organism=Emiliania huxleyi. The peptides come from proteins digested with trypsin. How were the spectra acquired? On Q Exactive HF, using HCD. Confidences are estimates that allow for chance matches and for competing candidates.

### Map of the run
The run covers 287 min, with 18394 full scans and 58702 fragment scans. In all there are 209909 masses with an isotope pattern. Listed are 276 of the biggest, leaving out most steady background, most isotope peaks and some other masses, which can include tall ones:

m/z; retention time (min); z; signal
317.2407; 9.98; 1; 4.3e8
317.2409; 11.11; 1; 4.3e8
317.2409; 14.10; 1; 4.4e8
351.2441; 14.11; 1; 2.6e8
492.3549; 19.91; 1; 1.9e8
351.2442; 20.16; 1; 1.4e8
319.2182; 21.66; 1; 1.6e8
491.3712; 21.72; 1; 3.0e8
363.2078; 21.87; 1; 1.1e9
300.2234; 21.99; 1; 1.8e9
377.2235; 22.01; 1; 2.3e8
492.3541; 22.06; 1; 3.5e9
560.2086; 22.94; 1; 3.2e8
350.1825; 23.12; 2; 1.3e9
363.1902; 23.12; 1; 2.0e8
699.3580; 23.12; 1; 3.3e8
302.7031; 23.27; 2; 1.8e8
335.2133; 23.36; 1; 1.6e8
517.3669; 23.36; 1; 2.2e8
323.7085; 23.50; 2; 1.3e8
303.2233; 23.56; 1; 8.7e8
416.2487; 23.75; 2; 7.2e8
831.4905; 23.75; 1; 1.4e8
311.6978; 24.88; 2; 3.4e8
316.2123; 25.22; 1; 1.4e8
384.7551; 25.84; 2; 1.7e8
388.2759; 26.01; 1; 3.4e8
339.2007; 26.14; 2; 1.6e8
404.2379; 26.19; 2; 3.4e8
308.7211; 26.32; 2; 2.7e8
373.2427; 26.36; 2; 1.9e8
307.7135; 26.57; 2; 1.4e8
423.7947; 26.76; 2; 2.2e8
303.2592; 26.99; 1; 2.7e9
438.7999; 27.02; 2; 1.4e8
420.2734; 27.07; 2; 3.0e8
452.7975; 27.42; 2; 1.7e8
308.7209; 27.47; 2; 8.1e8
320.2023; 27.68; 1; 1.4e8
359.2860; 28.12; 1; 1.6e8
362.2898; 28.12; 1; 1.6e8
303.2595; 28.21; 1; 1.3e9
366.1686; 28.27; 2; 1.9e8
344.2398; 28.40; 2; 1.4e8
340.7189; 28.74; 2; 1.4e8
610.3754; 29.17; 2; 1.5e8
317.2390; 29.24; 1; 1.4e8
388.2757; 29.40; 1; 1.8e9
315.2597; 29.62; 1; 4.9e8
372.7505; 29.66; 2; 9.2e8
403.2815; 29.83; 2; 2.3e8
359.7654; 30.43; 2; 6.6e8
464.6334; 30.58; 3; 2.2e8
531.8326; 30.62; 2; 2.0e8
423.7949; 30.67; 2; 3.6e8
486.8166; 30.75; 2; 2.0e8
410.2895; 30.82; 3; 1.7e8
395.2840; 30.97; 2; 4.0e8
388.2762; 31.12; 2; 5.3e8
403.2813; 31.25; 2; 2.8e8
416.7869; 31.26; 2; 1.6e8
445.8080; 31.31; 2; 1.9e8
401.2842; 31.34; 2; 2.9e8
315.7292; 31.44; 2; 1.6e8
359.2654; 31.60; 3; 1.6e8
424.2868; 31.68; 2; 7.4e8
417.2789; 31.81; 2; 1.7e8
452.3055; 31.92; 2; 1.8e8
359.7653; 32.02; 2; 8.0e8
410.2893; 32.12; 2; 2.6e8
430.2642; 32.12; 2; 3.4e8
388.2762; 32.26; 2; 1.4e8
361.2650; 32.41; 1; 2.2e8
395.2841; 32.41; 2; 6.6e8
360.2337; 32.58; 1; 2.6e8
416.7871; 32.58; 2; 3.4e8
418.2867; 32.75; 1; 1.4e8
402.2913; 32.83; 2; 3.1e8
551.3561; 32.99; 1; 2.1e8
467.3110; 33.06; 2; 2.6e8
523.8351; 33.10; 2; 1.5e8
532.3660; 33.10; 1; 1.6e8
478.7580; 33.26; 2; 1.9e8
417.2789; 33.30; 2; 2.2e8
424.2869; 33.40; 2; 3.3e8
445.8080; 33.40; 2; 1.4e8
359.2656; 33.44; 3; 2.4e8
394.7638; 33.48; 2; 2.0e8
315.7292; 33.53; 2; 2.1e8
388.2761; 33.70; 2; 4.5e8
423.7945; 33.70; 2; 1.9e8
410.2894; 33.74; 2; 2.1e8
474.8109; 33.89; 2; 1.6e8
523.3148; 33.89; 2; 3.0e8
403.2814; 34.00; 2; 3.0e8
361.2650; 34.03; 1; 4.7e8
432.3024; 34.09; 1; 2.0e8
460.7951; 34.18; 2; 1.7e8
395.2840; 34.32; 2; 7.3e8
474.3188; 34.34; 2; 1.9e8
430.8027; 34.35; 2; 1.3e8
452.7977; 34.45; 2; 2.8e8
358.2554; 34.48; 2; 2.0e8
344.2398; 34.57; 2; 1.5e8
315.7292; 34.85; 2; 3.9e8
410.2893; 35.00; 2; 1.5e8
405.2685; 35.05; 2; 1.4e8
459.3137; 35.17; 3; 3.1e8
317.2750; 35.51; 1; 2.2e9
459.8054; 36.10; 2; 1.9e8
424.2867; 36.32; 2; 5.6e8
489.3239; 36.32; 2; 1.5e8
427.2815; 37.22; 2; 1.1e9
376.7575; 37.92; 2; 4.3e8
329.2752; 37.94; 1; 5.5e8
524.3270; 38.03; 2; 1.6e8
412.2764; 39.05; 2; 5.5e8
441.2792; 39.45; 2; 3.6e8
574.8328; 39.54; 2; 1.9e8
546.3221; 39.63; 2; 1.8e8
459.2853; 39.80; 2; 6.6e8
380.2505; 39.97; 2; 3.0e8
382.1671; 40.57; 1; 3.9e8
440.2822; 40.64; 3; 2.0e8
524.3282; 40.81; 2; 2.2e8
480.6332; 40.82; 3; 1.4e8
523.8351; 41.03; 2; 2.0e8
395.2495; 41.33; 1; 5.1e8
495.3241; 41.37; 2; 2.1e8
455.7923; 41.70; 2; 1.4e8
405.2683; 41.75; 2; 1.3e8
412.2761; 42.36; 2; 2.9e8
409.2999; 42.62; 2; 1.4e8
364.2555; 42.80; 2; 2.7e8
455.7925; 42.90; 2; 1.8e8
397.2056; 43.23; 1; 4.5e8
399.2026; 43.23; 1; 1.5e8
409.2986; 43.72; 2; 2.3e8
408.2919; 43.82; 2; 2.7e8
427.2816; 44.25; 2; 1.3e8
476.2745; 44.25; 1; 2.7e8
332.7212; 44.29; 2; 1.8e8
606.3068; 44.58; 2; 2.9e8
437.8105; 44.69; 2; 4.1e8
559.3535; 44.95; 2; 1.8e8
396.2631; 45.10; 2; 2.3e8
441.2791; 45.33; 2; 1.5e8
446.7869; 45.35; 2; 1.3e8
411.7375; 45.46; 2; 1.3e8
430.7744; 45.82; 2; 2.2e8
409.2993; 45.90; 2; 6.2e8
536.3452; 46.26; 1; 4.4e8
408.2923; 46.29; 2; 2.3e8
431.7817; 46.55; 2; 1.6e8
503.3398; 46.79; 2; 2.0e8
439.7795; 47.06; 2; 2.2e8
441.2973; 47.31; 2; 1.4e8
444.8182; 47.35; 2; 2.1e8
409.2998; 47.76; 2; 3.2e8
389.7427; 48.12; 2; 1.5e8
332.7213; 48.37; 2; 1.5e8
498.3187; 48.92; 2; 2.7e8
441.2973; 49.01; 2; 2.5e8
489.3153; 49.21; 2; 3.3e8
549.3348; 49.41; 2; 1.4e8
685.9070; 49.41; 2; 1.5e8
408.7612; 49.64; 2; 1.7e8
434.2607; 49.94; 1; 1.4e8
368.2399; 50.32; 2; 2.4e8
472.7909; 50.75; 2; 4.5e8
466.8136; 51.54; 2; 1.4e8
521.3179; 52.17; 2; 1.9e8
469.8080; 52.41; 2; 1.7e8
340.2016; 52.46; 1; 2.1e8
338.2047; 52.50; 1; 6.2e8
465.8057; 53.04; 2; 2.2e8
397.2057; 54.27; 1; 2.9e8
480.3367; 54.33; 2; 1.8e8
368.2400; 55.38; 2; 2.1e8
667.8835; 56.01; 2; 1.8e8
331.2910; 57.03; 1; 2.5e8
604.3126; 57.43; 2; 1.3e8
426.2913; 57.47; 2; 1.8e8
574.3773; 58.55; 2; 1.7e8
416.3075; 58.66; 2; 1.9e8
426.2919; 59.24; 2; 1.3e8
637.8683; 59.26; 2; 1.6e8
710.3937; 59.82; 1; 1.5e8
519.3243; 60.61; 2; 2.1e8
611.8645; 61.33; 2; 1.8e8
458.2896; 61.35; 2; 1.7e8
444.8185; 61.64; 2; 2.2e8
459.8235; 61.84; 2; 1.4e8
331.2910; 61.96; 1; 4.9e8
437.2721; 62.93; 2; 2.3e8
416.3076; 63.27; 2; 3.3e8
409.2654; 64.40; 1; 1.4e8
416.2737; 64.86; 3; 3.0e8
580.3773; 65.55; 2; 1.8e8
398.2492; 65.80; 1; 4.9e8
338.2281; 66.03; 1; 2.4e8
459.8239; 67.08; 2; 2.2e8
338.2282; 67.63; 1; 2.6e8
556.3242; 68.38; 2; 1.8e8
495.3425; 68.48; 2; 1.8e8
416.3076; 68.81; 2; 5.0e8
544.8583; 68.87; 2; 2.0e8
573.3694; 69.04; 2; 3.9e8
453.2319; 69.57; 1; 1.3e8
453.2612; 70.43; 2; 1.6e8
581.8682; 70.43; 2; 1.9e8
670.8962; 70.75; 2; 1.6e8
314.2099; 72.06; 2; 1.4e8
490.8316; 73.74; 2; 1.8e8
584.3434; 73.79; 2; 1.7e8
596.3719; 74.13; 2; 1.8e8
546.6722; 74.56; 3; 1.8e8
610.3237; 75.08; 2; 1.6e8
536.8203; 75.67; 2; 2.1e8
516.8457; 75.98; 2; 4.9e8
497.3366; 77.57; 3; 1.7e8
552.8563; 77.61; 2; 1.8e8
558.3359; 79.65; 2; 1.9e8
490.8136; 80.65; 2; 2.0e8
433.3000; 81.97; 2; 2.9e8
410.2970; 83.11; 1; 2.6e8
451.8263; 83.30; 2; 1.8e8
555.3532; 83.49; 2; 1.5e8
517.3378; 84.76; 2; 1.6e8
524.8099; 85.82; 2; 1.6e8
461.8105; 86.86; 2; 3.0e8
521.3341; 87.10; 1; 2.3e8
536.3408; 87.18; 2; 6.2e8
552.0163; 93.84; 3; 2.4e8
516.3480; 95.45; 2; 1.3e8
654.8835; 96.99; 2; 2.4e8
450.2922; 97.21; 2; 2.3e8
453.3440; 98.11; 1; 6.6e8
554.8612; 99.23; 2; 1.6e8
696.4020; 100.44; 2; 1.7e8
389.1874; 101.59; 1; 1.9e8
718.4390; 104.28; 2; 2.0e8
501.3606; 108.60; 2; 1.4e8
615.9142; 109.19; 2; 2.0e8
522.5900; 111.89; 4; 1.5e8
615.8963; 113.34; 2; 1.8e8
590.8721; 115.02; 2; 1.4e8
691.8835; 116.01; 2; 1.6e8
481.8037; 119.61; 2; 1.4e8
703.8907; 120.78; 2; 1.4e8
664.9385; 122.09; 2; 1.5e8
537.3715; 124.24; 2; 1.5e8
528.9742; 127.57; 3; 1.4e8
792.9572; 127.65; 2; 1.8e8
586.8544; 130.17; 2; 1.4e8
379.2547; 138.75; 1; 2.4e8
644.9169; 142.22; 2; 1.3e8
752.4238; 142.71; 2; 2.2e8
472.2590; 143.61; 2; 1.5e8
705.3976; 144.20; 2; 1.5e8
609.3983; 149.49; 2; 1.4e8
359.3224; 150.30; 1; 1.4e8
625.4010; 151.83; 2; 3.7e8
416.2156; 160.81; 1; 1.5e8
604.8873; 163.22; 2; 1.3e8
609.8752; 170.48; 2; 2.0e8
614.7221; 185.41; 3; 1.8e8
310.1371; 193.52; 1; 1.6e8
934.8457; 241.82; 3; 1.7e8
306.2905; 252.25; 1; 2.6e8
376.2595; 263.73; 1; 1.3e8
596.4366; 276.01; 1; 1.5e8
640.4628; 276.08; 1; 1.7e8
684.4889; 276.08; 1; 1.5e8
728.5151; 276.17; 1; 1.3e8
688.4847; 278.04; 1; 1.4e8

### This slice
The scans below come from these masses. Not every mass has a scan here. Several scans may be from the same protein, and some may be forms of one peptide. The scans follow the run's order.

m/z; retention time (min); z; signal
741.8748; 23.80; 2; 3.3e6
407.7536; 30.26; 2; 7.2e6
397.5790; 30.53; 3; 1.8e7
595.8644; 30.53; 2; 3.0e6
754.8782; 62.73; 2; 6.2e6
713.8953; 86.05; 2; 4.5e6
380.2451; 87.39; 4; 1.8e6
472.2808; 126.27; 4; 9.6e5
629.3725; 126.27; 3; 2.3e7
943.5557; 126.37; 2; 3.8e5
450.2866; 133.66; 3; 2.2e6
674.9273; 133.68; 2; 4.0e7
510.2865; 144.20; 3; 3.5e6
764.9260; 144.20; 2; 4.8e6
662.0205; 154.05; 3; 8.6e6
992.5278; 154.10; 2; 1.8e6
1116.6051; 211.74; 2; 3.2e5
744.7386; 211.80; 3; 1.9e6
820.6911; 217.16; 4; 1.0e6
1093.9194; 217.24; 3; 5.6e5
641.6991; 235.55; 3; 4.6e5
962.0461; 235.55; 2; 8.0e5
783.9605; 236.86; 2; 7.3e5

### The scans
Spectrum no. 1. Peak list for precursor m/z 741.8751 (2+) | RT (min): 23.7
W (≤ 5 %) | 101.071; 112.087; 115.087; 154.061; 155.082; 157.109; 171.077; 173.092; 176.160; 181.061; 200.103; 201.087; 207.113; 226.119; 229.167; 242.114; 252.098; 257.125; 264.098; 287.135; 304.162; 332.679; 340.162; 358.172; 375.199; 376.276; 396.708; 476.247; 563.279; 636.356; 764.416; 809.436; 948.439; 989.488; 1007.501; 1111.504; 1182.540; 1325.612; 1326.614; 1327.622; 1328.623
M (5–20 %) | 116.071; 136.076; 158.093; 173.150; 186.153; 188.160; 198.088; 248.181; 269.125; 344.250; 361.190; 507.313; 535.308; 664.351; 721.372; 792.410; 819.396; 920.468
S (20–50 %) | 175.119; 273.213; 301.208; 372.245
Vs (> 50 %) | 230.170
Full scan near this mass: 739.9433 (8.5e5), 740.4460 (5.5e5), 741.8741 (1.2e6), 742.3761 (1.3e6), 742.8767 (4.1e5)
Labelled peaks: 101.071 (immonium Q), 112.087 (immonium R-NH3), 136.076 (immonium Y), 155.082 (internal TA-H2O), 157.109 (y1-H2O), 158.093 (y1-NH3), 173.092 (internal TA), 175.119 (y1), 200.103 (internal AQ), 201.087 (internal AE), 230.170 (tag ion), 257.125 (internal GAQ), 273.213 (a1), 287.135 (y2-NH3), 301.208 (b1), 304.162 (y2), 344.250 (a2), 358.172 (y3-NH3), 372.245 (b2), 375.199 (y3), 476.247 (y4), 507.313 (a3), 535.308 (b3), 563.279 (y5), 636.356 (a4), 664.351 (b4), 721.372 (b5), 764.416 (a6), 792.410 (b6), 819.396 (y8), 920.468 (b7), 948.439 (y9), 989.488 (b8-H2O), 1007.501 (b8), 1111.504 (y10), 1182.540 (y11)
Peptide call: (tmt)-AAYEGAQSTAER (99%)
From: 14-3-3 domain-containing protein (EHUX00137_LOCUS32441, A0A7S3T587)

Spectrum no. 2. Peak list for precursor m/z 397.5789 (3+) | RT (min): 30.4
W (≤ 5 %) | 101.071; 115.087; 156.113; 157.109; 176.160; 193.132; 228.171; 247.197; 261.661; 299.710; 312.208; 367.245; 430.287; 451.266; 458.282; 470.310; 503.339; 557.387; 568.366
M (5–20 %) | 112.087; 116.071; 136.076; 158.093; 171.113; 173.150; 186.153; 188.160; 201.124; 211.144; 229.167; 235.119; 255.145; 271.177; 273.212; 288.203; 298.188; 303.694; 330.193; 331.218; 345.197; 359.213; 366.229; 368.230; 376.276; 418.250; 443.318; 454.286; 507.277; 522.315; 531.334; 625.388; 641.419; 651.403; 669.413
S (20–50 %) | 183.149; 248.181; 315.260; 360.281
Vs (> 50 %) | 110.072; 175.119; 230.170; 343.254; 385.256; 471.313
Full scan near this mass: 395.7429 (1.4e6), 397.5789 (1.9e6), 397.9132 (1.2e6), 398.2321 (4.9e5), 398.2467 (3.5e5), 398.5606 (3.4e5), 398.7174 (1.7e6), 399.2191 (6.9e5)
Labelled peaks: 101.071 (immonium Q), 110.072 (immonium H), 112.087 (immonium R-NH3), 157.109 (y1-H2O), 158.093 (y1-NH3), 175.119 (y1), 183.149 (internal PI-CO), 193.132 (y3^2), 211.144 (internal PI), 230.170 (tag ion), 235.119 (internal HP), 261.661 (y4^2), 271.177 (y2-NH3), 288.203 (y2), 315.260 (a1), 343.254 (b1), 367.245 (y3-H2O), 368.230 (y3-NH3), 385.256 (y3), 443.318 (a2), 454.286 (b2-NH3), 471.313 (b2), 522.315 (y4), 568.366 (b3), 641.419 (a4), 651.403 (b4-H2O), 669.413 (b4)
Peptide call: (tmt)-LQPTHPIR (99%)
From: 14-3-3 domain-containing protein (EHUX00137_LOCUS32441, A0A7S3T587)

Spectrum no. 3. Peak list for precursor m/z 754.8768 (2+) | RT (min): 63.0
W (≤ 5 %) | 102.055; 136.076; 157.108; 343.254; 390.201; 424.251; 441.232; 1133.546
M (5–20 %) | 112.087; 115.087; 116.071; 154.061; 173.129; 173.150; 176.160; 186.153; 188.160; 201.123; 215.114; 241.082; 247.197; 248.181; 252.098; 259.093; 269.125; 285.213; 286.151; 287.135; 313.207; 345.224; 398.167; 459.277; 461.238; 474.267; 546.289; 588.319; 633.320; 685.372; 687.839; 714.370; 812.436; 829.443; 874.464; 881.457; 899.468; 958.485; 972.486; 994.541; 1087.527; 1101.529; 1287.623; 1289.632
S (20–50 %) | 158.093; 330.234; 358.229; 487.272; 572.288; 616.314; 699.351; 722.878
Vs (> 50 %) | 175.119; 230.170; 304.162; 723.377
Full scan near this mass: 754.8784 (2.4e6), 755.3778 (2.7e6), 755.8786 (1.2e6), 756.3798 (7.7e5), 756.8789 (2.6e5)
Labelled peaks: 102.055 (immonium E), 112.087 (immonium R-NH3), 157.108 (y1-H2O), 158.093 (y1-NH3), 175.119 (y1), 230.170 (tag ion), 286.151 (y2-H2O), 287.135 (y2-NH3), 304.162 (y2), 330.234 (a1), 358.229 (b1), 459.277 (a2), 487.272 (b2), 546.289 (y4), 588.319 (a3), 616.314 (b3), 633.320 (y5), 699.351 (b4-CH4SO), 722.878 (prec-CH4SO^2), 723.377 (prec-CH4SO^2 iso1), 812.436 (b5-CH4SO), 829.443 (y7-CH4SO), 899.468 (b6-CH4SO), 958.485 (y8-CH4SO), 1087.527 (y9-CH4SO)
Peptide call: (tmt)-QEEM(ox)LSLEER (99%)
From: 14-3-3 domain-containing protein (EHUX00137_LOCUS32441, A0A7S3T587)

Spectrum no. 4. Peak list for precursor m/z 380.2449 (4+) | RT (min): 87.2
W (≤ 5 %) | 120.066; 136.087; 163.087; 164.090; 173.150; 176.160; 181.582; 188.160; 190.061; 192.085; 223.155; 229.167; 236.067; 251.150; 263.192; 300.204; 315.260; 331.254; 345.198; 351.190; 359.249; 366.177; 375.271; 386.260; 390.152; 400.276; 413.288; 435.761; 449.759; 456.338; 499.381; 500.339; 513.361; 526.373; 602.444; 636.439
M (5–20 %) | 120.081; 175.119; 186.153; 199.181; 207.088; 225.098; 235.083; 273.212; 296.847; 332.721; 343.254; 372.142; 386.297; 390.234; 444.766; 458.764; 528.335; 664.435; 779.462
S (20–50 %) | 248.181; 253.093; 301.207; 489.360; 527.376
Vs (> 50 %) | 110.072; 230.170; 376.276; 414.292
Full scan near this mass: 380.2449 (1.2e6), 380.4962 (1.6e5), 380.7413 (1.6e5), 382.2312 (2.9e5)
Labelled peaks: 110.072 (immonium H), 223.155 (internal LH-CO), 225.098 (internal HD-CO), 230.170 (tag ion), 251.150 (internal LH), 253.093 (internal HD), 273.212 (a1), 301.207 (b1), 332.721 (b4^2), 359.249 (y1-NH3), 366.177 (internal LHD), 376.276 (y1), 386.297 (a2), 390.152 (internal HDH), 390.234 (b5^2), 414.292 (b2), 449.759 (b6-H2O^2), 458.764 (b6^2), 489.360 (y2), 499.381 (a3), 527.376 (b3), 602.444 (y3), 636.439 (a4), 664.435 (b4), 779.462 (b5)
Peptide call: (tmt)-ALLHDHLIK(tmt) (99%)
From: 14-3-3 domain-containing protein (EHUX00137_LOCUS32441, A0A7S3T587)

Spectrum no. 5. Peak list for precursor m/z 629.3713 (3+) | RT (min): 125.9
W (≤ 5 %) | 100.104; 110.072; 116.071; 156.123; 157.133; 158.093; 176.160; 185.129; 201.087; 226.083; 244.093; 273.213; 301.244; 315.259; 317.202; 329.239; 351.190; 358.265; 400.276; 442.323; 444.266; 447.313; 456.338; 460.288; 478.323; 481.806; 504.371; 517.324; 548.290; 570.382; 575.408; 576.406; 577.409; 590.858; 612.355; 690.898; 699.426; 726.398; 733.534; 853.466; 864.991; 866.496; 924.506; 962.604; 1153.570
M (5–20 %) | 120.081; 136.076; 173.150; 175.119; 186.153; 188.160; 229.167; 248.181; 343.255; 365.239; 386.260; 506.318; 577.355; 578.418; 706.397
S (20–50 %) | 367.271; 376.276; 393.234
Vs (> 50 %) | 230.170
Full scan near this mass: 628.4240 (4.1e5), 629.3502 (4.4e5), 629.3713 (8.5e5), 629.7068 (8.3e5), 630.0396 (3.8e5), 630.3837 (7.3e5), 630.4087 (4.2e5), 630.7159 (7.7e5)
Labelled peaks: 120.081 (immonium F), 136.076 (immonium Y), 230.170 (tag ion), 358.265 (y1-H2O), 365.239 (a1), 367.271 (y2^2), 376.276 (y1), 393.234 (b1), 478.323 (a2), 481.806 (y5^2), 506.318 (b2), 517.324 (y6^2), 577.355 (b3), 590.858 (y7^2), 690.898 (y9^2), 706.397 (b4), 733.534 (y2), 853.466 (b5), 924.506 (b6), 962.604 (y5), 1153.570 (b9)
Peptide call: (tmt)-YLAEFAGGDK(tmt)K(tmt) (99%)
From: 14-3-3 domain-containing protein (EHUX00137_LOCUS32441, A0A7S3T587)

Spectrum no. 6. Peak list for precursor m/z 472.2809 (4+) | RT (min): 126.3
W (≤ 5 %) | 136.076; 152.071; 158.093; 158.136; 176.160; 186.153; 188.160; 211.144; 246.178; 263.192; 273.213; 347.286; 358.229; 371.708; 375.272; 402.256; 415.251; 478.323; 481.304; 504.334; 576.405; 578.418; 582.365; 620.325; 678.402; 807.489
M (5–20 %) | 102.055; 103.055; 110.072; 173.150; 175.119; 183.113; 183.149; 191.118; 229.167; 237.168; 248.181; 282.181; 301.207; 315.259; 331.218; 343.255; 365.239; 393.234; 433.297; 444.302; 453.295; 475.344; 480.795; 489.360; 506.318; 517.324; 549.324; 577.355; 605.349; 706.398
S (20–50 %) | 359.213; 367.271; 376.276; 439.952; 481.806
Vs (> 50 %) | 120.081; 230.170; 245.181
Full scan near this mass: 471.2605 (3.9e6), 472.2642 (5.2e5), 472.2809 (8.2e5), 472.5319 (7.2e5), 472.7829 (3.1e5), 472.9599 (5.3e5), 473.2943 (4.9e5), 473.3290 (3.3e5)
Same neutral mass as scan 5, in a different charge state and at about the same time. The peaks in common include scan 5's b1, b2, b3, b4, y1, y2^2, y5^2 and y6^2.
Labelled peaks: 102.055 (immonium E), 120.081 (immonium F), 136.076 (immonium Y), 230.170 (tag ion), 245.181 (y2^3), 365.239 (a1), 367.271 (y2^2), 376.276 (y1), 393.234 (b1), 453.295 (y4^2), 478.323 (a2), 481.806 (y5^2), 506.318 (b2), 517.324 (y6^2), 577.355 (b3), 678.402 (a4), 706.398 (b4)
Peptide call: (tmt)-YLAEFAGGDK(tmt)K(tmt) (99%)
From: 14-3-3 domain-containing protein (EHUX00137_LOCUS32441, A0A7S3T587)

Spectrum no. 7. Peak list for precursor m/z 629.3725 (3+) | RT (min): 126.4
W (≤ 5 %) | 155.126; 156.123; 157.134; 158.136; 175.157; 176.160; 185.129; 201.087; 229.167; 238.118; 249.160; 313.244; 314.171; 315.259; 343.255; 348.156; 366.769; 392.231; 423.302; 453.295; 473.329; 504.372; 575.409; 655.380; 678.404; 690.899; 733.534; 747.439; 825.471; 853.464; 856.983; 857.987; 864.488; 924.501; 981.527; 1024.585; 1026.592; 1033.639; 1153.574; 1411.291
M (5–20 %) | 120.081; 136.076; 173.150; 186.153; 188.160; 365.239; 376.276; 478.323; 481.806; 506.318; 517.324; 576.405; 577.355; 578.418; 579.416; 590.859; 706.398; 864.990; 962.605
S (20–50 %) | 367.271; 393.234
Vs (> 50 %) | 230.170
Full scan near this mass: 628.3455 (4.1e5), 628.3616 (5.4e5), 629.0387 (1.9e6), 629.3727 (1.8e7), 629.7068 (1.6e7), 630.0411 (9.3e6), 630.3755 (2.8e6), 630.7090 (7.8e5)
The same neutral mass as scan 6, in a different charge state and at about the same time. Shared peaks include scan 6's b2, b3, b4, y1, y2^2, y4^2, y5^2 and y6^2.
Labelled peaks: 120.081 (immonium F), 136.076 (immonium Y), 157.134 (internal LA-CO), 185.129 (internal LA), 201.087 (internal AE), 230.170 (tag ion), 314.171 (internal LAE), 348.156 (internal AEF), 365.239 (a1), 367.271 (y2^2), 376.276 (y1), 393.234 (b1), 453.295 (y4^2), 478.323 (a2), 481.806 (y5^2), 506.318 (b2), 517.324 (y6^2), 577.355 (b3), 590.859 (y7^2), 655.380 (y8^2), 678.404 (a4), 690.899 (y9^2), 706.398 (b4), 733.534 (y2), 747.439 (y10^2), 825.471 (a5), 853.464 (b5), 924.501 (b6), 962.605 (y5), 981.527 (b7), 1033.639 (y6), 1153.574 (b9)
Peptide call: (tmt)-YLAEFAGGDK(tmt)K(tmt) (99%)
From: 14-3-3 domain-containing protein (EHUX00137_LOCUS32441, A0A7S3T587)

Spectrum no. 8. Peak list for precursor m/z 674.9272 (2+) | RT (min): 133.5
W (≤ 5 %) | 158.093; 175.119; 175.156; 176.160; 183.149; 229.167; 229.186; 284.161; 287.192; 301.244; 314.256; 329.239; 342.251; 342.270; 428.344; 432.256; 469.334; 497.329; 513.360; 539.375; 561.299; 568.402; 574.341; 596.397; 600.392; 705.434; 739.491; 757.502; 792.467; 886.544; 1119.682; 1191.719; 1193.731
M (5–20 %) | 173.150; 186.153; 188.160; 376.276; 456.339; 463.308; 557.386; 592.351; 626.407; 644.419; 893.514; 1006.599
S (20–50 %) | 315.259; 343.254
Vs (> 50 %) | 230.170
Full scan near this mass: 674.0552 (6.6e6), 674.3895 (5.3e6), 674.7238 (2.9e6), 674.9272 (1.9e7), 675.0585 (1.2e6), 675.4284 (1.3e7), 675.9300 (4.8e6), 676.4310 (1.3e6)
Labelled peaks: 230.170 (tag ion), 315.259 (a1), 343.254 (b1), 376.276 (y1), 428.344 (a2), 456.339 (b2), 463.308 (y2), 539.375 (b3-H2O), 557.386 (b3), 574.341 (y3-H2O), 592.351 (y3), 626.407 (b4-H2O), 644.419 (b4), 705.434 (y4), 739.491 (b5-H2O), 757.502 (b5), 792.467 (y5), 886.544 (b6), 893.514 (y6), 1006.599 (y7)
Peptide call: (tmt)-IITSIESK(tmt) (99%)
From: 14-3-3 domain-containing protein (EHUX00137_LOCUS32441, A0A7S3T587)
Likely also present: (tmt)-GPLVIYDK(tmt)DEGISR [z=3] - 175.119 (y1), 432.256 (y4), 497.329 (b3), 561.299 (y5), 596.397 (b4)

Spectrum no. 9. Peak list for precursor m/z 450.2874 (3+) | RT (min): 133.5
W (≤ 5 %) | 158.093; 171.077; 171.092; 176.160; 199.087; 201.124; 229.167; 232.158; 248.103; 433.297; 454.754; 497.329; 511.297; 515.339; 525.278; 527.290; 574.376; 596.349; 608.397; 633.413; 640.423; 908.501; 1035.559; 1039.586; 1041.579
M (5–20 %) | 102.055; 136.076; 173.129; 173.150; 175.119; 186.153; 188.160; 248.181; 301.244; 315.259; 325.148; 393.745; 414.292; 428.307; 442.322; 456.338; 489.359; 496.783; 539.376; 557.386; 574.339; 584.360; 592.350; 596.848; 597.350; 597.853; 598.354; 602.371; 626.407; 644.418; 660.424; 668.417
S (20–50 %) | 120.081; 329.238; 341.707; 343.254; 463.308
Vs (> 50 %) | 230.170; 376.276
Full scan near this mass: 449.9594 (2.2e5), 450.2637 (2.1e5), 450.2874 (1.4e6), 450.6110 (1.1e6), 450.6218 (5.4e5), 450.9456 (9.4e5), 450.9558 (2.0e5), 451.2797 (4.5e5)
Same neutral mass as scan 8, at another charge and at about the same time. Recurring here: that scan's b1, b2, b3, b4, y1, y2 and y3.
Labelled peaks: 102.055 (immonium E), 230.170 (tag ion), 232.158 (y2^2), 315.259 (a1), 343.254 (b1), 376.276 (y1), 456.338 (b2), 463.308 (y2), 539.376 (b3-H2O), 557.386 (b3), 574.339 (y3-H2O), 592.350 (y3), 626.407 (b4-H2O), 644.418 (b4)
Peptide call: (tmt)-IITSIESK(tmt) (99%)
From: 14-3-3 domain-containing protein (EHUX00137_LOCUS32441, A0A7S3T587)

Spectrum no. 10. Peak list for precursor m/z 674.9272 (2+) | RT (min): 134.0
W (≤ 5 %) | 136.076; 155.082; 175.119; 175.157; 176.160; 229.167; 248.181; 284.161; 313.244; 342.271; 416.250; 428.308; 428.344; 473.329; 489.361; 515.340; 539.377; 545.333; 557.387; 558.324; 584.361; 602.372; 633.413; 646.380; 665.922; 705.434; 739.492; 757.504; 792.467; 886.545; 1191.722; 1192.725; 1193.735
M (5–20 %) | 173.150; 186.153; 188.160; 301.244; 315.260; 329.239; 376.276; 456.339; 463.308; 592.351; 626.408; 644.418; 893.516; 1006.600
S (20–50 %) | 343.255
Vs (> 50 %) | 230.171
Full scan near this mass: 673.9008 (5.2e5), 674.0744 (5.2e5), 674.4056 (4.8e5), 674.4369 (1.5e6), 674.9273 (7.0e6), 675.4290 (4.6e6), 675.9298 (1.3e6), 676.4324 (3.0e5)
Same precursor as scan 8. Recurring here: that scan's b6, y1, y2, y3, y4, y5, y6 and y7.
Labelled peaks: 230.171 (tag ion), 315.260 (a1), 343.255 (b1), 376.276 (y1), 428.344 (a2), 456.339 (b2), 463.308 (y2), 539.377 (b3-H2O), 557.387 (b3), 592.351 (y3), 626.408 (b4-H2O), 644.418 (b4), 665.922 (prec-H2O^2), 705.434 (y4), 739.492 (b5-H2O), 757.504 (b5), 792.467 (y5), 886.545 (b6), 893.516 (y6), 1006.600 (y7)
Peptide call: (tmt)-IITSIESK(tmt) (99%)
From: 14-3-3 domain-containing protein (EHUX00137_LOCUS32441, A0A7S3T587)

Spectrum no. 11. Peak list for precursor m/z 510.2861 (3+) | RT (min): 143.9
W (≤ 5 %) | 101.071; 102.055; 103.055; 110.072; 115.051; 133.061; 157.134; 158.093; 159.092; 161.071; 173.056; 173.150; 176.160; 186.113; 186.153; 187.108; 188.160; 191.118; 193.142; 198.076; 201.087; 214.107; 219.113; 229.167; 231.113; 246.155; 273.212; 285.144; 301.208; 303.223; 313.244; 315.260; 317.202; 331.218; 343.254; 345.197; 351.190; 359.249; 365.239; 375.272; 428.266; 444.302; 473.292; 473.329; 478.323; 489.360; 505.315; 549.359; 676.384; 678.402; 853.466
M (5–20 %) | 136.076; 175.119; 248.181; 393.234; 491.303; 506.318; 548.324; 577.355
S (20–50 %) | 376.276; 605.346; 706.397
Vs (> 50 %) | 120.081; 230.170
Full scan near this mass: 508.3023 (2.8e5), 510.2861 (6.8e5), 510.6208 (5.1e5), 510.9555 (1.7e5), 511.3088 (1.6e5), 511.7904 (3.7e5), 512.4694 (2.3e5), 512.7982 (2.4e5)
Relative to scan 5, this peptide measures about 357.26 Da lighter. Shared peaks include scan 5's b1, b2, b3, b4, b5 and y1. Shifted by that mass: that scan's y5 to 605.346 (y4 here).
Labelled peaks: 102.055 (immonium E), 115.051 (internal GG), 120.081 (immonium F), 136.076 (immonium Y), 173.056 (internal GD), 191.118 (internal FA-CO), 201.087 (internal AE), 219.113 (internal FA), 230.170 (tag ion), 246.155 (y2^2), 359.249 (y1-NH3), 365.239 (a1), 376.276 (y1), 393.234 (b1), 473.292 (y2-H2O), 478.323 (a2), 491.303 (y2), 506.318 (b2), 548.324 (y3), 549.359 (a3), 577.355 (b3), 605.346 (y4), 676.384 (y5), 678.402 (a4), 706.397 (b4), 853.466 (b5)
Peptide call: (tmt)-YLAEFAGGDK(tmt) (99%)
From: 14-3-3 domain-containing protein (EHUX00137_LOCUS32441, A0A7S3T587)

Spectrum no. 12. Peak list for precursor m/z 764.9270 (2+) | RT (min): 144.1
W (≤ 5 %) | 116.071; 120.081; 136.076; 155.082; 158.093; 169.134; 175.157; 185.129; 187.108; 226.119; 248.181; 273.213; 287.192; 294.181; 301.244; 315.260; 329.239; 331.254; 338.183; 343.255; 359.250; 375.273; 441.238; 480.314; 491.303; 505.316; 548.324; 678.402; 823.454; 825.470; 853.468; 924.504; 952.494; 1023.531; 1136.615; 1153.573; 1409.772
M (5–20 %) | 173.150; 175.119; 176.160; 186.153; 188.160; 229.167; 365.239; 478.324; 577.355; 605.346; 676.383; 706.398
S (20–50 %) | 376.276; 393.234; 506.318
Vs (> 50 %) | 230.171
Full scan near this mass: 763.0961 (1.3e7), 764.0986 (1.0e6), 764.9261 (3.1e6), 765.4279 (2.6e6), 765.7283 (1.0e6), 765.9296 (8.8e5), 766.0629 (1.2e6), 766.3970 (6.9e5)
Same neutral mass as scan 11, at another charge and at about the same time. Recurring here: scan 11's b3, b4, b5, y1, y2, y3, y4 and y5.
Labelled peaks: 120.081 (immonium F), 136.076 (immonium Y), 185.129 (internal LA), 230.171 (tag ion), 359.250 (y1-NH3), 365.239 (a1), 376.276 (y1), 393.234 (b1), 478.324 (a2), 491.303 (y2), 506.318 (b2), 548.324 (y3), 577.355 (b3), 605.346 (y4), 676.383 (y5), 678.402 (a4), 706.398 (b4), 823.454 (y6), 825.470 (a5), 853.468 (b5), 924.504 (b6), 952.494 (y7), 1023.531 (y8), 1136.615 (y9), 1153.573 (b9)
Peptide call: (tmt)-YLAEFAGGDK(tmt) (99%)
From: 14-3-3 domain-containing protein (EHUX00137_LOCUS32441, A0A7S3T587)

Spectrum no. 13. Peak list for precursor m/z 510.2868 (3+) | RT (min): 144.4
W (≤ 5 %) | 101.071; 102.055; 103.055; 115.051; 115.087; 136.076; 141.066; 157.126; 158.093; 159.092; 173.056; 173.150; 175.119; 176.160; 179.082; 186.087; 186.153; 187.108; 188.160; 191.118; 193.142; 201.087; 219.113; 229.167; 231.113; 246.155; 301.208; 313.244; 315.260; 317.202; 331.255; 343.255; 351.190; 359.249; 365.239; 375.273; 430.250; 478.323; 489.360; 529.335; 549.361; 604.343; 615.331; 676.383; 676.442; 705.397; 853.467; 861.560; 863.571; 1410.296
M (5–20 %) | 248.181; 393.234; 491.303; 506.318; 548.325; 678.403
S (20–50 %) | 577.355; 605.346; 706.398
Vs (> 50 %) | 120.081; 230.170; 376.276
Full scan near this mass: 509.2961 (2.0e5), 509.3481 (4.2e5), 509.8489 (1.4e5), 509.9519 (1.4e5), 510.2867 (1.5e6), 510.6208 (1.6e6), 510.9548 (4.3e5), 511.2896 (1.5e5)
The same neutral mass as scan 12, in a different charge state and at about the same time. Recurring here: that scan's b3, b4, b5, y1, y2, y3, y4 and y5.
Labelled peaks: 102.055 (immonium E), 115.051 (internal GG), 120.081 (immonium F), 136.076 (immonium Y), 173.056 (internal GD), 186.087 (internal AGG), 191.118 (internal FA-CO), 201.087 (internal AE), 219.113 (internal FA), 230.170 (tag ion), 246.155 (y2^2), 359.249 (y1-NH3), 365.239 (a1), 376.276 (y1), 393.234 (b1), 478.323 (a2), 491.303 (y2), 506.318 (b2), 548.325 (y3), 549.361 (a3), 577.355 (b3), 605.346 (y4), 676.383 (y5), 678.403 (a4), 706.398 (b4), 853.467 (b5)
Peptide call: (tmt)-YLAEFAGGDK(tmt) (99%)
From: 14-3-3 domain-containing protein (EHUX00137_LOCUS32441, A0A7S3T587)

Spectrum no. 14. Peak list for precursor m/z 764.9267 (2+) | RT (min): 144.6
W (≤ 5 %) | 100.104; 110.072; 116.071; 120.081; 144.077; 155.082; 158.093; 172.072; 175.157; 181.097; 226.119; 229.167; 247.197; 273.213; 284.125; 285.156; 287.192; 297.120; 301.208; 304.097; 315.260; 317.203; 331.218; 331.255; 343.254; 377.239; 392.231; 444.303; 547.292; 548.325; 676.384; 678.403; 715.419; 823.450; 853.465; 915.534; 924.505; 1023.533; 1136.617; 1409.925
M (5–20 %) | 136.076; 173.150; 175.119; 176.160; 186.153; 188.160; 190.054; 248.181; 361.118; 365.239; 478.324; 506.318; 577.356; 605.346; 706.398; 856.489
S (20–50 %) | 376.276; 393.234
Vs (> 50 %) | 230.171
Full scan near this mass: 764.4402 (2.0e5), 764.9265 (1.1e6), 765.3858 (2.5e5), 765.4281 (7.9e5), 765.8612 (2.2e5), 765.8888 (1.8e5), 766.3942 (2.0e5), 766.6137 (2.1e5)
The same neutral mass as scan 13, at another charge and at about the same time. Shared peaks include scan 13's b2, b3, b4, b5, y1, y3, y4 and y5.
Labelled peaks: 120.081 (immonium F), 136.076 (immonium Y), 230.171 (tag ion), 365.239 (a1), 376.276 (y1), 393.234 (b1), 478.324 (a2), 506.318 (b2), 548.325 (y3), 577.356 (b3), 605.346 (y4), 676.384 (y5), 678.403 (a4), 706.398 (b4), 823.450 (y6), 853.465 (b5), 924.505 (b6), 1023.533 (y8), 1136.617 (y9)
Peptide call: (tmt)-YLAEFAGGDK(tmt) (99%)
From: 14-3-3 domain-containing protein (EHUX00137_LOCUS32441, A0A7S3T587)

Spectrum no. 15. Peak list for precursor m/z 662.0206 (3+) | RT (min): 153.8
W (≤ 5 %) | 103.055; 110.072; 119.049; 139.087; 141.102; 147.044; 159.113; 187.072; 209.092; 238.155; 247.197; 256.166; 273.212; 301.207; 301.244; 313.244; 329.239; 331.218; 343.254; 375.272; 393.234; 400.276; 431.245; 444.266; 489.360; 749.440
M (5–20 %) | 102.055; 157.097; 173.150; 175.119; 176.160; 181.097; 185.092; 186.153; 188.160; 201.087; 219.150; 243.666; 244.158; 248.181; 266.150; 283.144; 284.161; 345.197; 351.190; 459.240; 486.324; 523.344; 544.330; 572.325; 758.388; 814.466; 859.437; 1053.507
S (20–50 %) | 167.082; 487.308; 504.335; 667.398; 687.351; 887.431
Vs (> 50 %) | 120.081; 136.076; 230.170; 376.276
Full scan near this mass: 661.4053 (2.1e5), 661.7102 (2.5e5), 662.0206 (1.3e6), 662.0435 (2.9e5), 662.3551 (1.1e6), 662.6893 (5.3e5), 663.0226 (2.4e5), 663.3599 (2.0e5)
Labelled peaks: 102.055 (immonium E), 120.081 (immonium F), 136.076 (immonium Y), 157.097 (internal PS-CO), 167.082 (internal PS-H2O), 185.092 (internal PS), 187.072 (internal DA), 201.087 (internal AE), 230.170 (tag ion), 244.158 (y2-NH3^2), 266.150 (internal PSV-H2O), 284.161 (internal PSV), 345.197 (b1), 376.276 (y1), 431.245 (a2), 459.240 (b2), 486.324 (y2-H2O), 487.308 (y2-NH3), 504.335 (y2), 544.330 (a3), 572.325 (b3), 667.398 (y3), 687.351 (b4), 758.388 (b5), 814.466 (y4), 859.437 (a6), 887.431 (b6), 1053.507 (b8-H2O)
Peptide call: (tmt)-DNLDAEPSVFYQK(tmt) (99%)
From: 14-3-3 domain-containing protein (EHUX00137_LOCUS32441, A0A7S3T587)

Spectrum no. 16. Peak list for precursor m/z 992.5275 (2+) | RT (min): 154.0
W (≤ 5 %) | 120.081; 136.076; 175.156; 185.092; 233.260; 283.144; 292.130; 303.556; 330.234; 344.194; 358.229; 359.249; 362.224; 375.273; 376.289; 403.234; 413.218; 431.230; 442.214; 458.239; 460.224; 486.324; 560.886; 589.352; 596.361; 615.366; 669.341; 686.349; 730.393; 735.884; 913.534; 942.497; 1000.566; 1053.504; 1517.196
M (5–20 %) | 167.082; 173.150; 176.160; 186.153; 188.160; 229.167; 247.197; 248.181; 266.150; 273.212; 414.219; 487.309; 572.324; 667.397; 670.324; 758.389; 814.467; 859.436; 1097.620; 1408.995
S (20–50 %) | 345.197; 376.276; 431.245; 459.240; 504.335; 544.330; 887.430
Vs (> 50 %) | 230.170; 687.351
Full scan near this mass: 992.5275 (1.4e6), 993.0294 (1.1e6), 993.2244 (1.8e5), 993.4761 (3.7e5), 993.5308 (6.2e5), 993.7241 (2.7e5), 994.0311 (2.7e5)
Same neutral mass as scan 15, in a different charge state and at about the same time. Shared peaks include scan 15's b3, b4, b5, b6, y1, y2, y3 and y4.
Labelled peaks: 120.081 (immonium F), 136.076 (immonium Y), 167.082 (internal PS-H2O), 185.092 (internal PS), 230.170 (tag ion), 292.130 (internal YQ), 345.197 (b1), 359.249 (y1-NH3), 376.276 (y1), 431.230 (internal PSVF), 431.245 (a2), 442.214 (b2-NH3), 459.240 (b2), 486.324 (y2-H2O), 487.309 (y2-NH3), 504.335 (y2), 544.330 (a3), 572.324 (b3), 667.397 (y3), 669.341 (b4-H2O), 670.324 (b4-NH3), 687.351 (b4), 730.393 (a5), 758.389 (b5), 814.467 (y4), 859.436 (a6), 887.430 (b6), 913.534 (y5), 1000.566 (y6), 1053.504 (b8-H2O), 1097.620 (y7)
Peptide call: (tmt)-DNLDAEPSVFYQK(tmt) (99%)
From: 14-3-3 domain-containing protein (EHUX00137_LOCUS32441, A0A7S3T587)

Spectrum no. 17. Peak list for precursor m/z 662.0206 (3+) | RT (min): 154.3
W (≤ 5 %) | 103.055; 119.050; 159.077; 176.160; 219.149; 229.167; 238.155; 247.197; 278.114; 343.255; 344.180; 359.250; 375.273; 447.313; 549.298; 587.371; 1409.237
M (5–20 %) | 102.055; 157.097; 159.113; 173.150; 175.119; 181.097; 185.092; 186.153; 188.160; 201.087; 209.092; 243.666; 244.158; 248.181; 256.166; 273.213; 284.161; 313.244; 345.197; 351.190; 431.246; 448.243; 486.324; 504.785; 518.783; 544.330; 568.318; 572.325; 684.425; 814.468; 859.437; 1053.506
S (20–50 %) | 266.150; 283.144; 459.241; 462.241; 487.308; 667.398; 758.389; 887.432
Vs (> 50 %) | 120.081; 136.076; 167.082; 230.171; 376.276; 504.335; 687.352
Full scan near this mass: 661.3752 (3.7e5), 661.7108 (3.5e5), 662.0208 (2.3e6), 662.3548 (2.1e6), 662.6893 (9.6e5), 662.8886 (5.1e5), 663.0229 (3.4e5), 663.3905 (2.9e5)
Same precursor as scan 15. Recurring here: scan 15's b3, b4, b5, b6, y1, y2, y3 and y4.
Labelled peaks: 102.055 (immonium E), 120.081 (immonium F), 136.076 (immonium Y), 157.097 (internal PS-CO), 167.082 (internal PS-H2O), 185.092 (internal PS), 201.087 (internal AE), 230.171 (tag ion), 244.158 (y2-NH3^2), 266.150 (internal PSV-H2O), 284.161 (internal PSV), 345.197 (b1), 359.250 (y1-NH3), 376.276 (y1), 431.246 (a2), 459.241 (b2), 486.324 (y2-H2O), 487.308 (y2-NH3), 504.335 (y2), 544.330 (a3), 572.325 (b3), 667.398 (y3), 687.352 (b4), 758.389 (b5), 814.468 (y4), 859.437 (a6), 887.432 (b6), 1053.506 (b8-H2O)
Peptide call: (tmt)-DNLDAEPSVFYQK(tmt) (99%)
From: 14-3-3 domain-containing protein (EHUX00137_LOCUS32441, A0A7S3T587)

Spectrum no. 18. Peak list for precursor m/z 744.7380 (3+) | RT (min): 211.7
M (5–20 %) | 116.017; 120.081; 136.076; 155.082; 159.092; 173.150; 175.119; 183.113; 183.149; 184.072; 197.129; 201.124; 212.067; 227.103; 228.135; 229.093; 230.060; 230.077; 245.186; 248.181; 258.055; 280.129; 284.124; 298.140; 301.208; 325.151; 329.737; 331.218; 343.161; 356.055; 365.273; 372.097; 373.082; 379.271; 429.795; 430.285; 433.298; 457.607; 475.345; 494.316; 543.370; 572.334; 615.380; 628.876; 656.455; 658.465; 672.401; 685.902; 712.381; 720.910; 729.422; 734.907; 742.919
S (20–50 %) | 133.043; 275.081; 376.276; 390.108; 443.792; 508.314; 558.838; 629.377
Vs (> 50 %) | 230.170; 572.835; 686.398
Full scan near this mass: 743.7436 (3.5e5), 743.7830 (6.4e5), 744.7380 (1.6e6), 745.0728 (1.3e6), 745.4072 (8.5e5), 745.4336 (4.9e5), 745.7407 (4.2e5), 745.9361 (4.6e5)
Labelled peaks: 133.043 (immonium C(cam)), 230.170 (tag ion), 245.186 (y2), 301.208 (b1), 329.737 (b2^2), 343.161 (internal NDI), 379.271 (b3^2), 390.108 (internal C(cam)ND), 443.792 (b4^2), 508.314 (b5^2), 572.835 (b6^2), 629.377 (b7^2), 658.465 (b2), 686.398 (b8^2), 734.907 (b9-NH3^2)
Peptide call: (tmt)-AK(tmt)VEEELNNIC(cam)NDIL (99%)
From: 14-3-3 domain-containing protein (EHUX00137_LOCUS32441, A0A7S3T587)

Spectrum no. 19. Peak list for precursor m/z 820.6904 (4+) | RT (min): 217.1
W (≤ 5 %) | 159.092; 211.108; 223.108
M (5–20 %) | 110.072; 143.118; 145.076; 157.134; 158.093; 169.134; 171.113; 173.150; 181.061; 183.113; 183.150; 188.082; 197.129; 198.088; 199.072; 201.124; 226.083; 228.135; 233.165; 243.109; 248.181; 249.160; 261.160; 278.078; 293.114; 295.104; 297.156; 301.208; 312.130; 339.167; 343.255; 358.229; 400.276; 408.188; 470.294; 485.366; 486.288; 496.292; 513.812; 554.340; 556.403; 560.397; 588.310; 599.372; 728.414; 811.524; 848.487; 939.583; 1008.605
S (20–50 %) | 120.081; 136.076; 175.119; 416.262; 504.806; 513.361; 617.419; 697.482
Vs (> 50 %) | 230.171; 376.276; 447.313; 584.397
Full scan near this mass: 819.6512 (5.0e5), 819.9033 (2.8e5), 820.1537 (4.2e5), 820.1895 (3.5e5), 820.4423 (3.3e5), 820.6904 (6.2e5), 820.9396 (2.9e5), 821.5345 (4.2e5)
Labelled peaks: 110.072 (immonium H), 120.081 (immonium F), 136.076 (immonium Y), 143.118 (internal GL-CO), 171.113 (internal GL), 228.135 (internal LN), 230.171 (tag ion), 233.165 (internal FL-CO), 243.109 (internal NQ), 261.160 (internal FL), 293.114 (internal YE), 343.255 (b1), 376.276 (y1), 400.276 (b2), 447.313 (y2), 485.366 (a3), 513.361 (b3), 556.403 (a4), 560.397 (y3), 584.397 (b4), 617.419 (y4), 697.482 (b5), 811.524 (b6), 848.487 (y6), 939.583 (b7), 1008.605 (b8-H2O)
Peptide call: (tmt)-LGLALNQSVFLYEVQGDHTDAC(cam)GLAK(tmt) picked at isotope +2 (90%)
From: 14-3-3 domain-containing protein (EHUX00137_LOCUS32441, A0A7S3T587)

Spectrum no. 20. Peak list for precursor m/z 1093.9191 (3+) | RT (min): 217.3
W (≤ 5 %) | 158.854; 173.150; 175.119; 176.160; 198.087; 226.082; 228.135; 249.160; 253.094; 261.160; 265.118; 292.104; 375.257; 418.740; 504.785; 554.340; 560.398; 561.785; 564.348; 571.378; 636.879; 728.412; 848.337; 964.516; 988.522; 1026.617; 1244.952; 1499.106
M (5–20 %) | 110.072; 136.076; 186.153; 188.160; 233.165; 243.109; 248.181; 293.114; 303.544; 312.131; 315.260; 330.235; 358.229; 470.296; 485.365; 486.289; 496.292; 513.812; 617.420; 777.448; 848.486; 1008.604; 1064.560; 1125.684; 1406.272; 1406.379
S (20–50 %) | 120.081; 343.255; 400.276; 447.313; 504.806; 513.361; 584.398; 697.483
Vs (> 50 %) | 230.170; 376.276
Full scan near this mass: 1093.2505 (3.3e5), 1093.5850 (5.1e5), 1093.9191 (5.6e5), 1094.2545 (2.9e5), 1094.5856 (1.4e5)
Labelled peaks: 110.072 (immonium H), 120.081 (immonium F), 136.076 (immonium Y), 228.135 (internal LN), 230.170 (tag ion), 233.165 (internal FL-CO), 243.109 (internal NQ), 253.094 (internal DH), 261.160 (internal FL), 265.118 (internal YE-CO), 293.114 (internal YE), 315.260 (a1), 343.255 (b1), 376.276 (y1), 400.276 (b2), 447.313 (y2), 485.365 (a3), 513.361 (b3), 560.398 (y3), 584.398 (b4), 617.420 (y4), 697.483 (b5), 777.448 (y5), 848.486 (y6), 1008.604 (b8-H2O), 1026.617 (b8), 1064.560 (y8), 1125.684 (b9)
Peptide call: (tmt)-LGLALNQSVFLYEVQGDHTDAC(cam)GLAK(tmt) picked at isotope +2 (99%)
From: 14-3-3 domain-containing protein (EHUX00137_LOCUS32441, A0A7S3T587)

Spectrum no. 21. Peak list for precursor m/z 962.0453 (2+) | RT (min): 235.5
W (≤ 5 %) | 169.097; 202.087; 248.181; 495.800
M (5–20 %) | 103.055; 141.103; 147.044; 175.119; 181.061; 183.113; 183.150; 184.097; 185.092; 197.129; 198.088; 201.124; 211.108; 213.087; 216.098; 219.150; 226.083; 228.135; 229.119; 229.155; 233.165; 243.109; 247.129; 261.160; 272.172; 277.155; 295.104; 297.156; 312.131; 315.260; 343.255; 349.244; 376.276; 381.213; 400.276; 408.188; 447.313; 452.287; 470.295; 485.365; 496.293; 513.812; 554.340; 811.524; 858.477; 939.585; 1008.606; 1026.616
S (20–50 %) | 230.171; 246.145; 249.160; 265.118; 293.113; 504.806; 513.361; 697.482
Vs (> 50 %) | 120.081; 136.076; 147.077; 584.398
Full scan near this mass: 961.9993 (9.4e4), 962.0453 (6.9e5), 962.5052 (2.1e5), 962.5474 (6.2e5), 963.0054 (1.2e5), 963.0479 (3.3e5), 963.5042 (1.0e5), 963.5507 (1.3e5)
Labelled peaks: 120.081 (immonium F), 136.076 (immonium Y), 147.077 (y1), 198.088 (internal QS-H2O), 216.098 (internal QS), 228.135 (y2-H2O), 229.119 (y2-NH3), 230.171 (tag ion), 233.165 (internal FL-CO), 243.109 (internal NQ), 246.145 (y2), 249.160 (internal LY-CO), 261.160 (internal FL), 265.118 (internal YE-CO), 277.155 (internal LY), 293.113 (internal YE), 315.260 (a1), 343.255 (b1), 400.276 (b2), 485.365 (a3), 513.361 (b3), 584.398 (b4), 697.482 (b5), 811.524 (b6), 939.585 (b7), 1008.606 (b8-H2O), 1026.616 (b8)
Peptide call: (tmt)-LGLALNQSVFLYEVQ (99%)
From: 14-3-3 domain-containing protein (EHUX00137_LOCUS32441, A0A7S3T587)

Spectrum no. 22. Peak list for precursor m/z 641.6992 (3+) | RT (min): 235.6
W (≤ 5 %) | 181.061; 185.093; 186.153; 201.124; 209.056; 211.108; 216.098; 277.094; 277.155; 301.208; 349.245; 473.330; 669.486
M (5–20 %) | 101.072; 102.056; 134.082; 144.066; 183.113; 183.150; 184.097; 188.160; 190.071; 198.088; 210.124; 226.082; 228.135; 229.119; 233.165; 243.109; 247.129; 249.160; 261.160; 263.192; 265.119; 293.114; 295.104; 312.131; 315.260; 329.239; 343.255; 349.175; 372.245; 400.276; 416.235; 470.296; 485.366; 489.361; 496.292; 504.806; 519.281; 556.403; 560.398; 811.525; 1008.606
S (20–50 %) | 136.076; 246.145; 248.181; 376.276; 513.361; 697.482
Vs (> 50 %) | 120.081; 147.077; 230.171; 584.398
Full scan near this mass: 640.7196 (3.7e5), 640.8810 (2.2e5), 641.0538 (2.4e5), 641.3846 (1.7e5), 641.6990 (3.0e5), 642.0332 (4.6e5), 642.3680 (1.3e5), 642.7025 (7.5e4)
Same neutral mass as scan 21, at another charge and at about the same time. The peaks in common include that scan's b1, b2, b3, b4, b5, b6, y1 and y2.
Labelled peaks: 101.072 (immonium Q), 102.056 (immonium E), 120.081 (immonium F), 136.076 (immonium Y), 147.077 (y1), 198.088 (internal QS-H2O), 216.098 (internal QS), 228.135 (y2-H2O), 229.119 (y2-NH3), 230.171 (tag ion), 233.165 (internal FL-CO), 243.109 (internal NQ), 246.145 (y2), 249.160 (internal LY-CO), 261.160 (internal FL), 265.119 (internal YE-CO), 277.155 (internal LY), 293.114 (internal YE), 315.260 (a1), 343.255 (b1), 400.276 (b2), 485.366 (a3), 513.361 (b3), 556.403 (a4), 584.398 (b4), 669.486 (a5), 697.482 (b5), 811.525 (b6), 1008.606 (b8-H2O)
Peptide call: (tmt)-LGLALNQSVFLYEVQ (99%)
From: 14-3-3 domain-containing protein (EHUX00137_LOCUS32441, A0A7S3T587)

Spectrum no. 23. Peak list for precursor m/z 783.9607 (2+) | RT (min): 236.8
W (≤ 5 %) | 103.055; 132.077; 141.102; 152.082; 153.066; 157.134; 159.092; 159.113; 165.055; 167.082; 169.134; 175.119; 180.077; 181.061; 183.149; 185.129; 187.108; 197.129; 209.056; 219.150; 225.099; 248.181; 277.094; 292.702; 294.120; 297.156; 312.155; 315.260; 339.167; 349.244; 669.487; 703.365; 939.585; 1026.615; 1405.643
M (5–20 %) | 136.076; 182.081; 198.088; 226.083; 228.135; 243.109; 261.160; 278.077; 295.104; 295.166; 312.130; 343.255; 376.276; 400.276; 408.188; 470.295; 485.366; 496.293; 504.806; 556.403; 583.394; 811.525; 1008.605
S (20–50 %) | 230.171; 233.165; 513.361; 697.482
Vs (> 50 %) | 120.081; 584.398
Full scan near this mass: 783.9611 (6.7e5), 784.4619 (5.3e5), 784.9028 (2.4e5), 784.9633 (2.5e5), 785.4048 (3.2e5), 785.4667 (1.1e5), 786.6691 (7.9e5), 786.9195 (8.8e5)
Against scan 22, the neutral mass is about 356.17 Da lighter. Shared peaks include that scan's b1, b2, b3, b4, b5 and b6.
Labelled peaks: 120.081 (immonium F), 136.076 (immonium Y), 157.134 (internal LA-CO), 159.113 (internal SV-CO), 182.081 (y1), 185.129 (internal LA), 187.108 (internal SV), 228.135 (internal LN), 230.171 (tag ion), 233.165 (internal FL-CO), 243.109 (internal NQ), 261.160 (internal FL), 295.166 (y2), 315.260 (a1), 343.255 (b1), 400.276 (b2), 485.366 (a3), 513.361 (b3), 556.403 (a4), 584.398 (b4), 669.487 (a5), 697.482 (b5), 811.525 (b6), 939.585 (b7), 1008.605 (b8-H2O), 1026.615 (b8)
Peptide call: (tmt)-LGLALNQSVFLY (99%)
From: 14-3-3 domain-containing protein (EHUX00137_LOCUS32441, A0A7S3T587)

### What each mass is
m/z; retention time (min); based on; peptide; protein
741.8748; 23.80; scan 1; (tmt)-AAYEGAQSTAER; 14-3-3 domain-containing protein (A0A7S3T587)
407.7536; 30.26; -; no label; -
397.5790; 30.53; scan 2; (tmt)-LQPTHPIR; 14-3-3 domain-containing protein (A0A7S3T587)
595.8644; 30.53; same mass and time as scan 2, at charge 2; (tmt)-LQPTHPIR; 14-3-3 domain-containing protein (A0A7S3T587)
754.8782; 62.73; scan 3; (tmt)-QEEM(ox)LSLEER; 14-3-3 domain-containing protein (A0A7S3T587)
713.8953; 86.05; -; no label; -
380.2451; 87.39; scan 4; (tmt)-ALLHDHLIK(tmt); 14-3-3 domain-containing protein (A0A7S3T587)
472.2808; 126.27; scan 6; (tmt)-YLAEFAGGDK(tmt)K(tmt); 14-3-3 domain-containing protein (A0A7S3T587)
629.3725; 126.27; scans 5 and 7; (tmt)-YLAEFAGGDK(tmt)K(tmt); 14-3-3 domain-containing protein (A0A7S3T587)
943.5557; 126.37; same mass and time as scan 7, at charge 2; (tmt)-YLAEFAGGDK(tmt)K(tmt); 14-3-3 domain-containing protein (A0A7S3T587)
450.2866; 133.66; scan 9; (tmt)-IITSIESK(tmt); 14-3-3 domain-containing protein (A0A7S3T587)
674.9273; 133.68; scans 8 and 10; (tmt)-IITSIESK(tmt); 14-3-3 domain-containing protein (A0A7S3T587)
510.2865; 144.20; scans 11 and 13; (tmt)-YLAEFAGGDK(tmt); 14-3-3 domain-containing protein (A0A7S3T587)
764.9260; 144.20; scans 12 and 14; (tmt)-YLAEFAGGDK(tmt); 14-3-3 domain-containing protein (A0A7S3T587)
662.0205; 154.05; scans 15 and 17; (tmt)-DNLDAEPSVFYQK(tmt); 14-3-3 domain-containing protein (A0A7S3T587)
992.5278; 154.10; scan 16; (tmt)-DNLDAEPSVFYQK(tmt); 14-3-3 domain-containing protein (A0A7S3T587)
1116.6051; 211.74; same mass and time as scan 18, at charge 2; (tmt)-AK(tmt)VEEELNNIC(cam)NDIL; 14-3-3 domain-containing protein (A0A7S3T587)
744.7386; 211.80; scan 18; (tmt)-AK(tmt)VEEELNNIC(cam)NDIL; 14-3-3 domain-containing protein (A0A7S3T587)
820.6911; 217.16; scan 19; (tmt)-LGLALNQSVFLYEVQGDHTDAC(cam)GLAK(tmt) picked at isotope +2; 14-3-3 domain-containing protein (A0A7S3T587)
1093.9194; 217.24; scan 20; (tmt)-LGLALNQSVFLYEVQGDHTDAC(cam)GLAK(tmt) picked at isotope +2; 14-3-3 domain-containing protein (A0A7S3T587)
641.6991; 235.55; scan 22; (tmt)-LGLALNQSVFLYEVQ; 14-3-3 domain-containing protein (A0A7S3T587)
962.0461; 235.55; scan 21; (tmt)-LGLALNQSVFLYEVQ; 14-3-3 domain-containing protein (A0A7S3T587)
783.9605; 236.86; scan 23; (tmt)-LGLALNQSVFLY; 14-3-3 domain-containing protein (A0A7S3T587)

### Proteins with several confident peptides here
- Scans 1, 2, 3, 4, 5, 6, 7, 8, 9, 10, 11, 12, 13, 14, 15, 16, 17, 18, 19, 20, 21, 22 and 23: 12 peptides of 14-3-3 domain-containing protein (EHUX00137_LOCUS32441, A0A7S3T587). These scans cover residues 71-80, 100-107, 125-161, 169-179 and 188-233 of its 276 residues.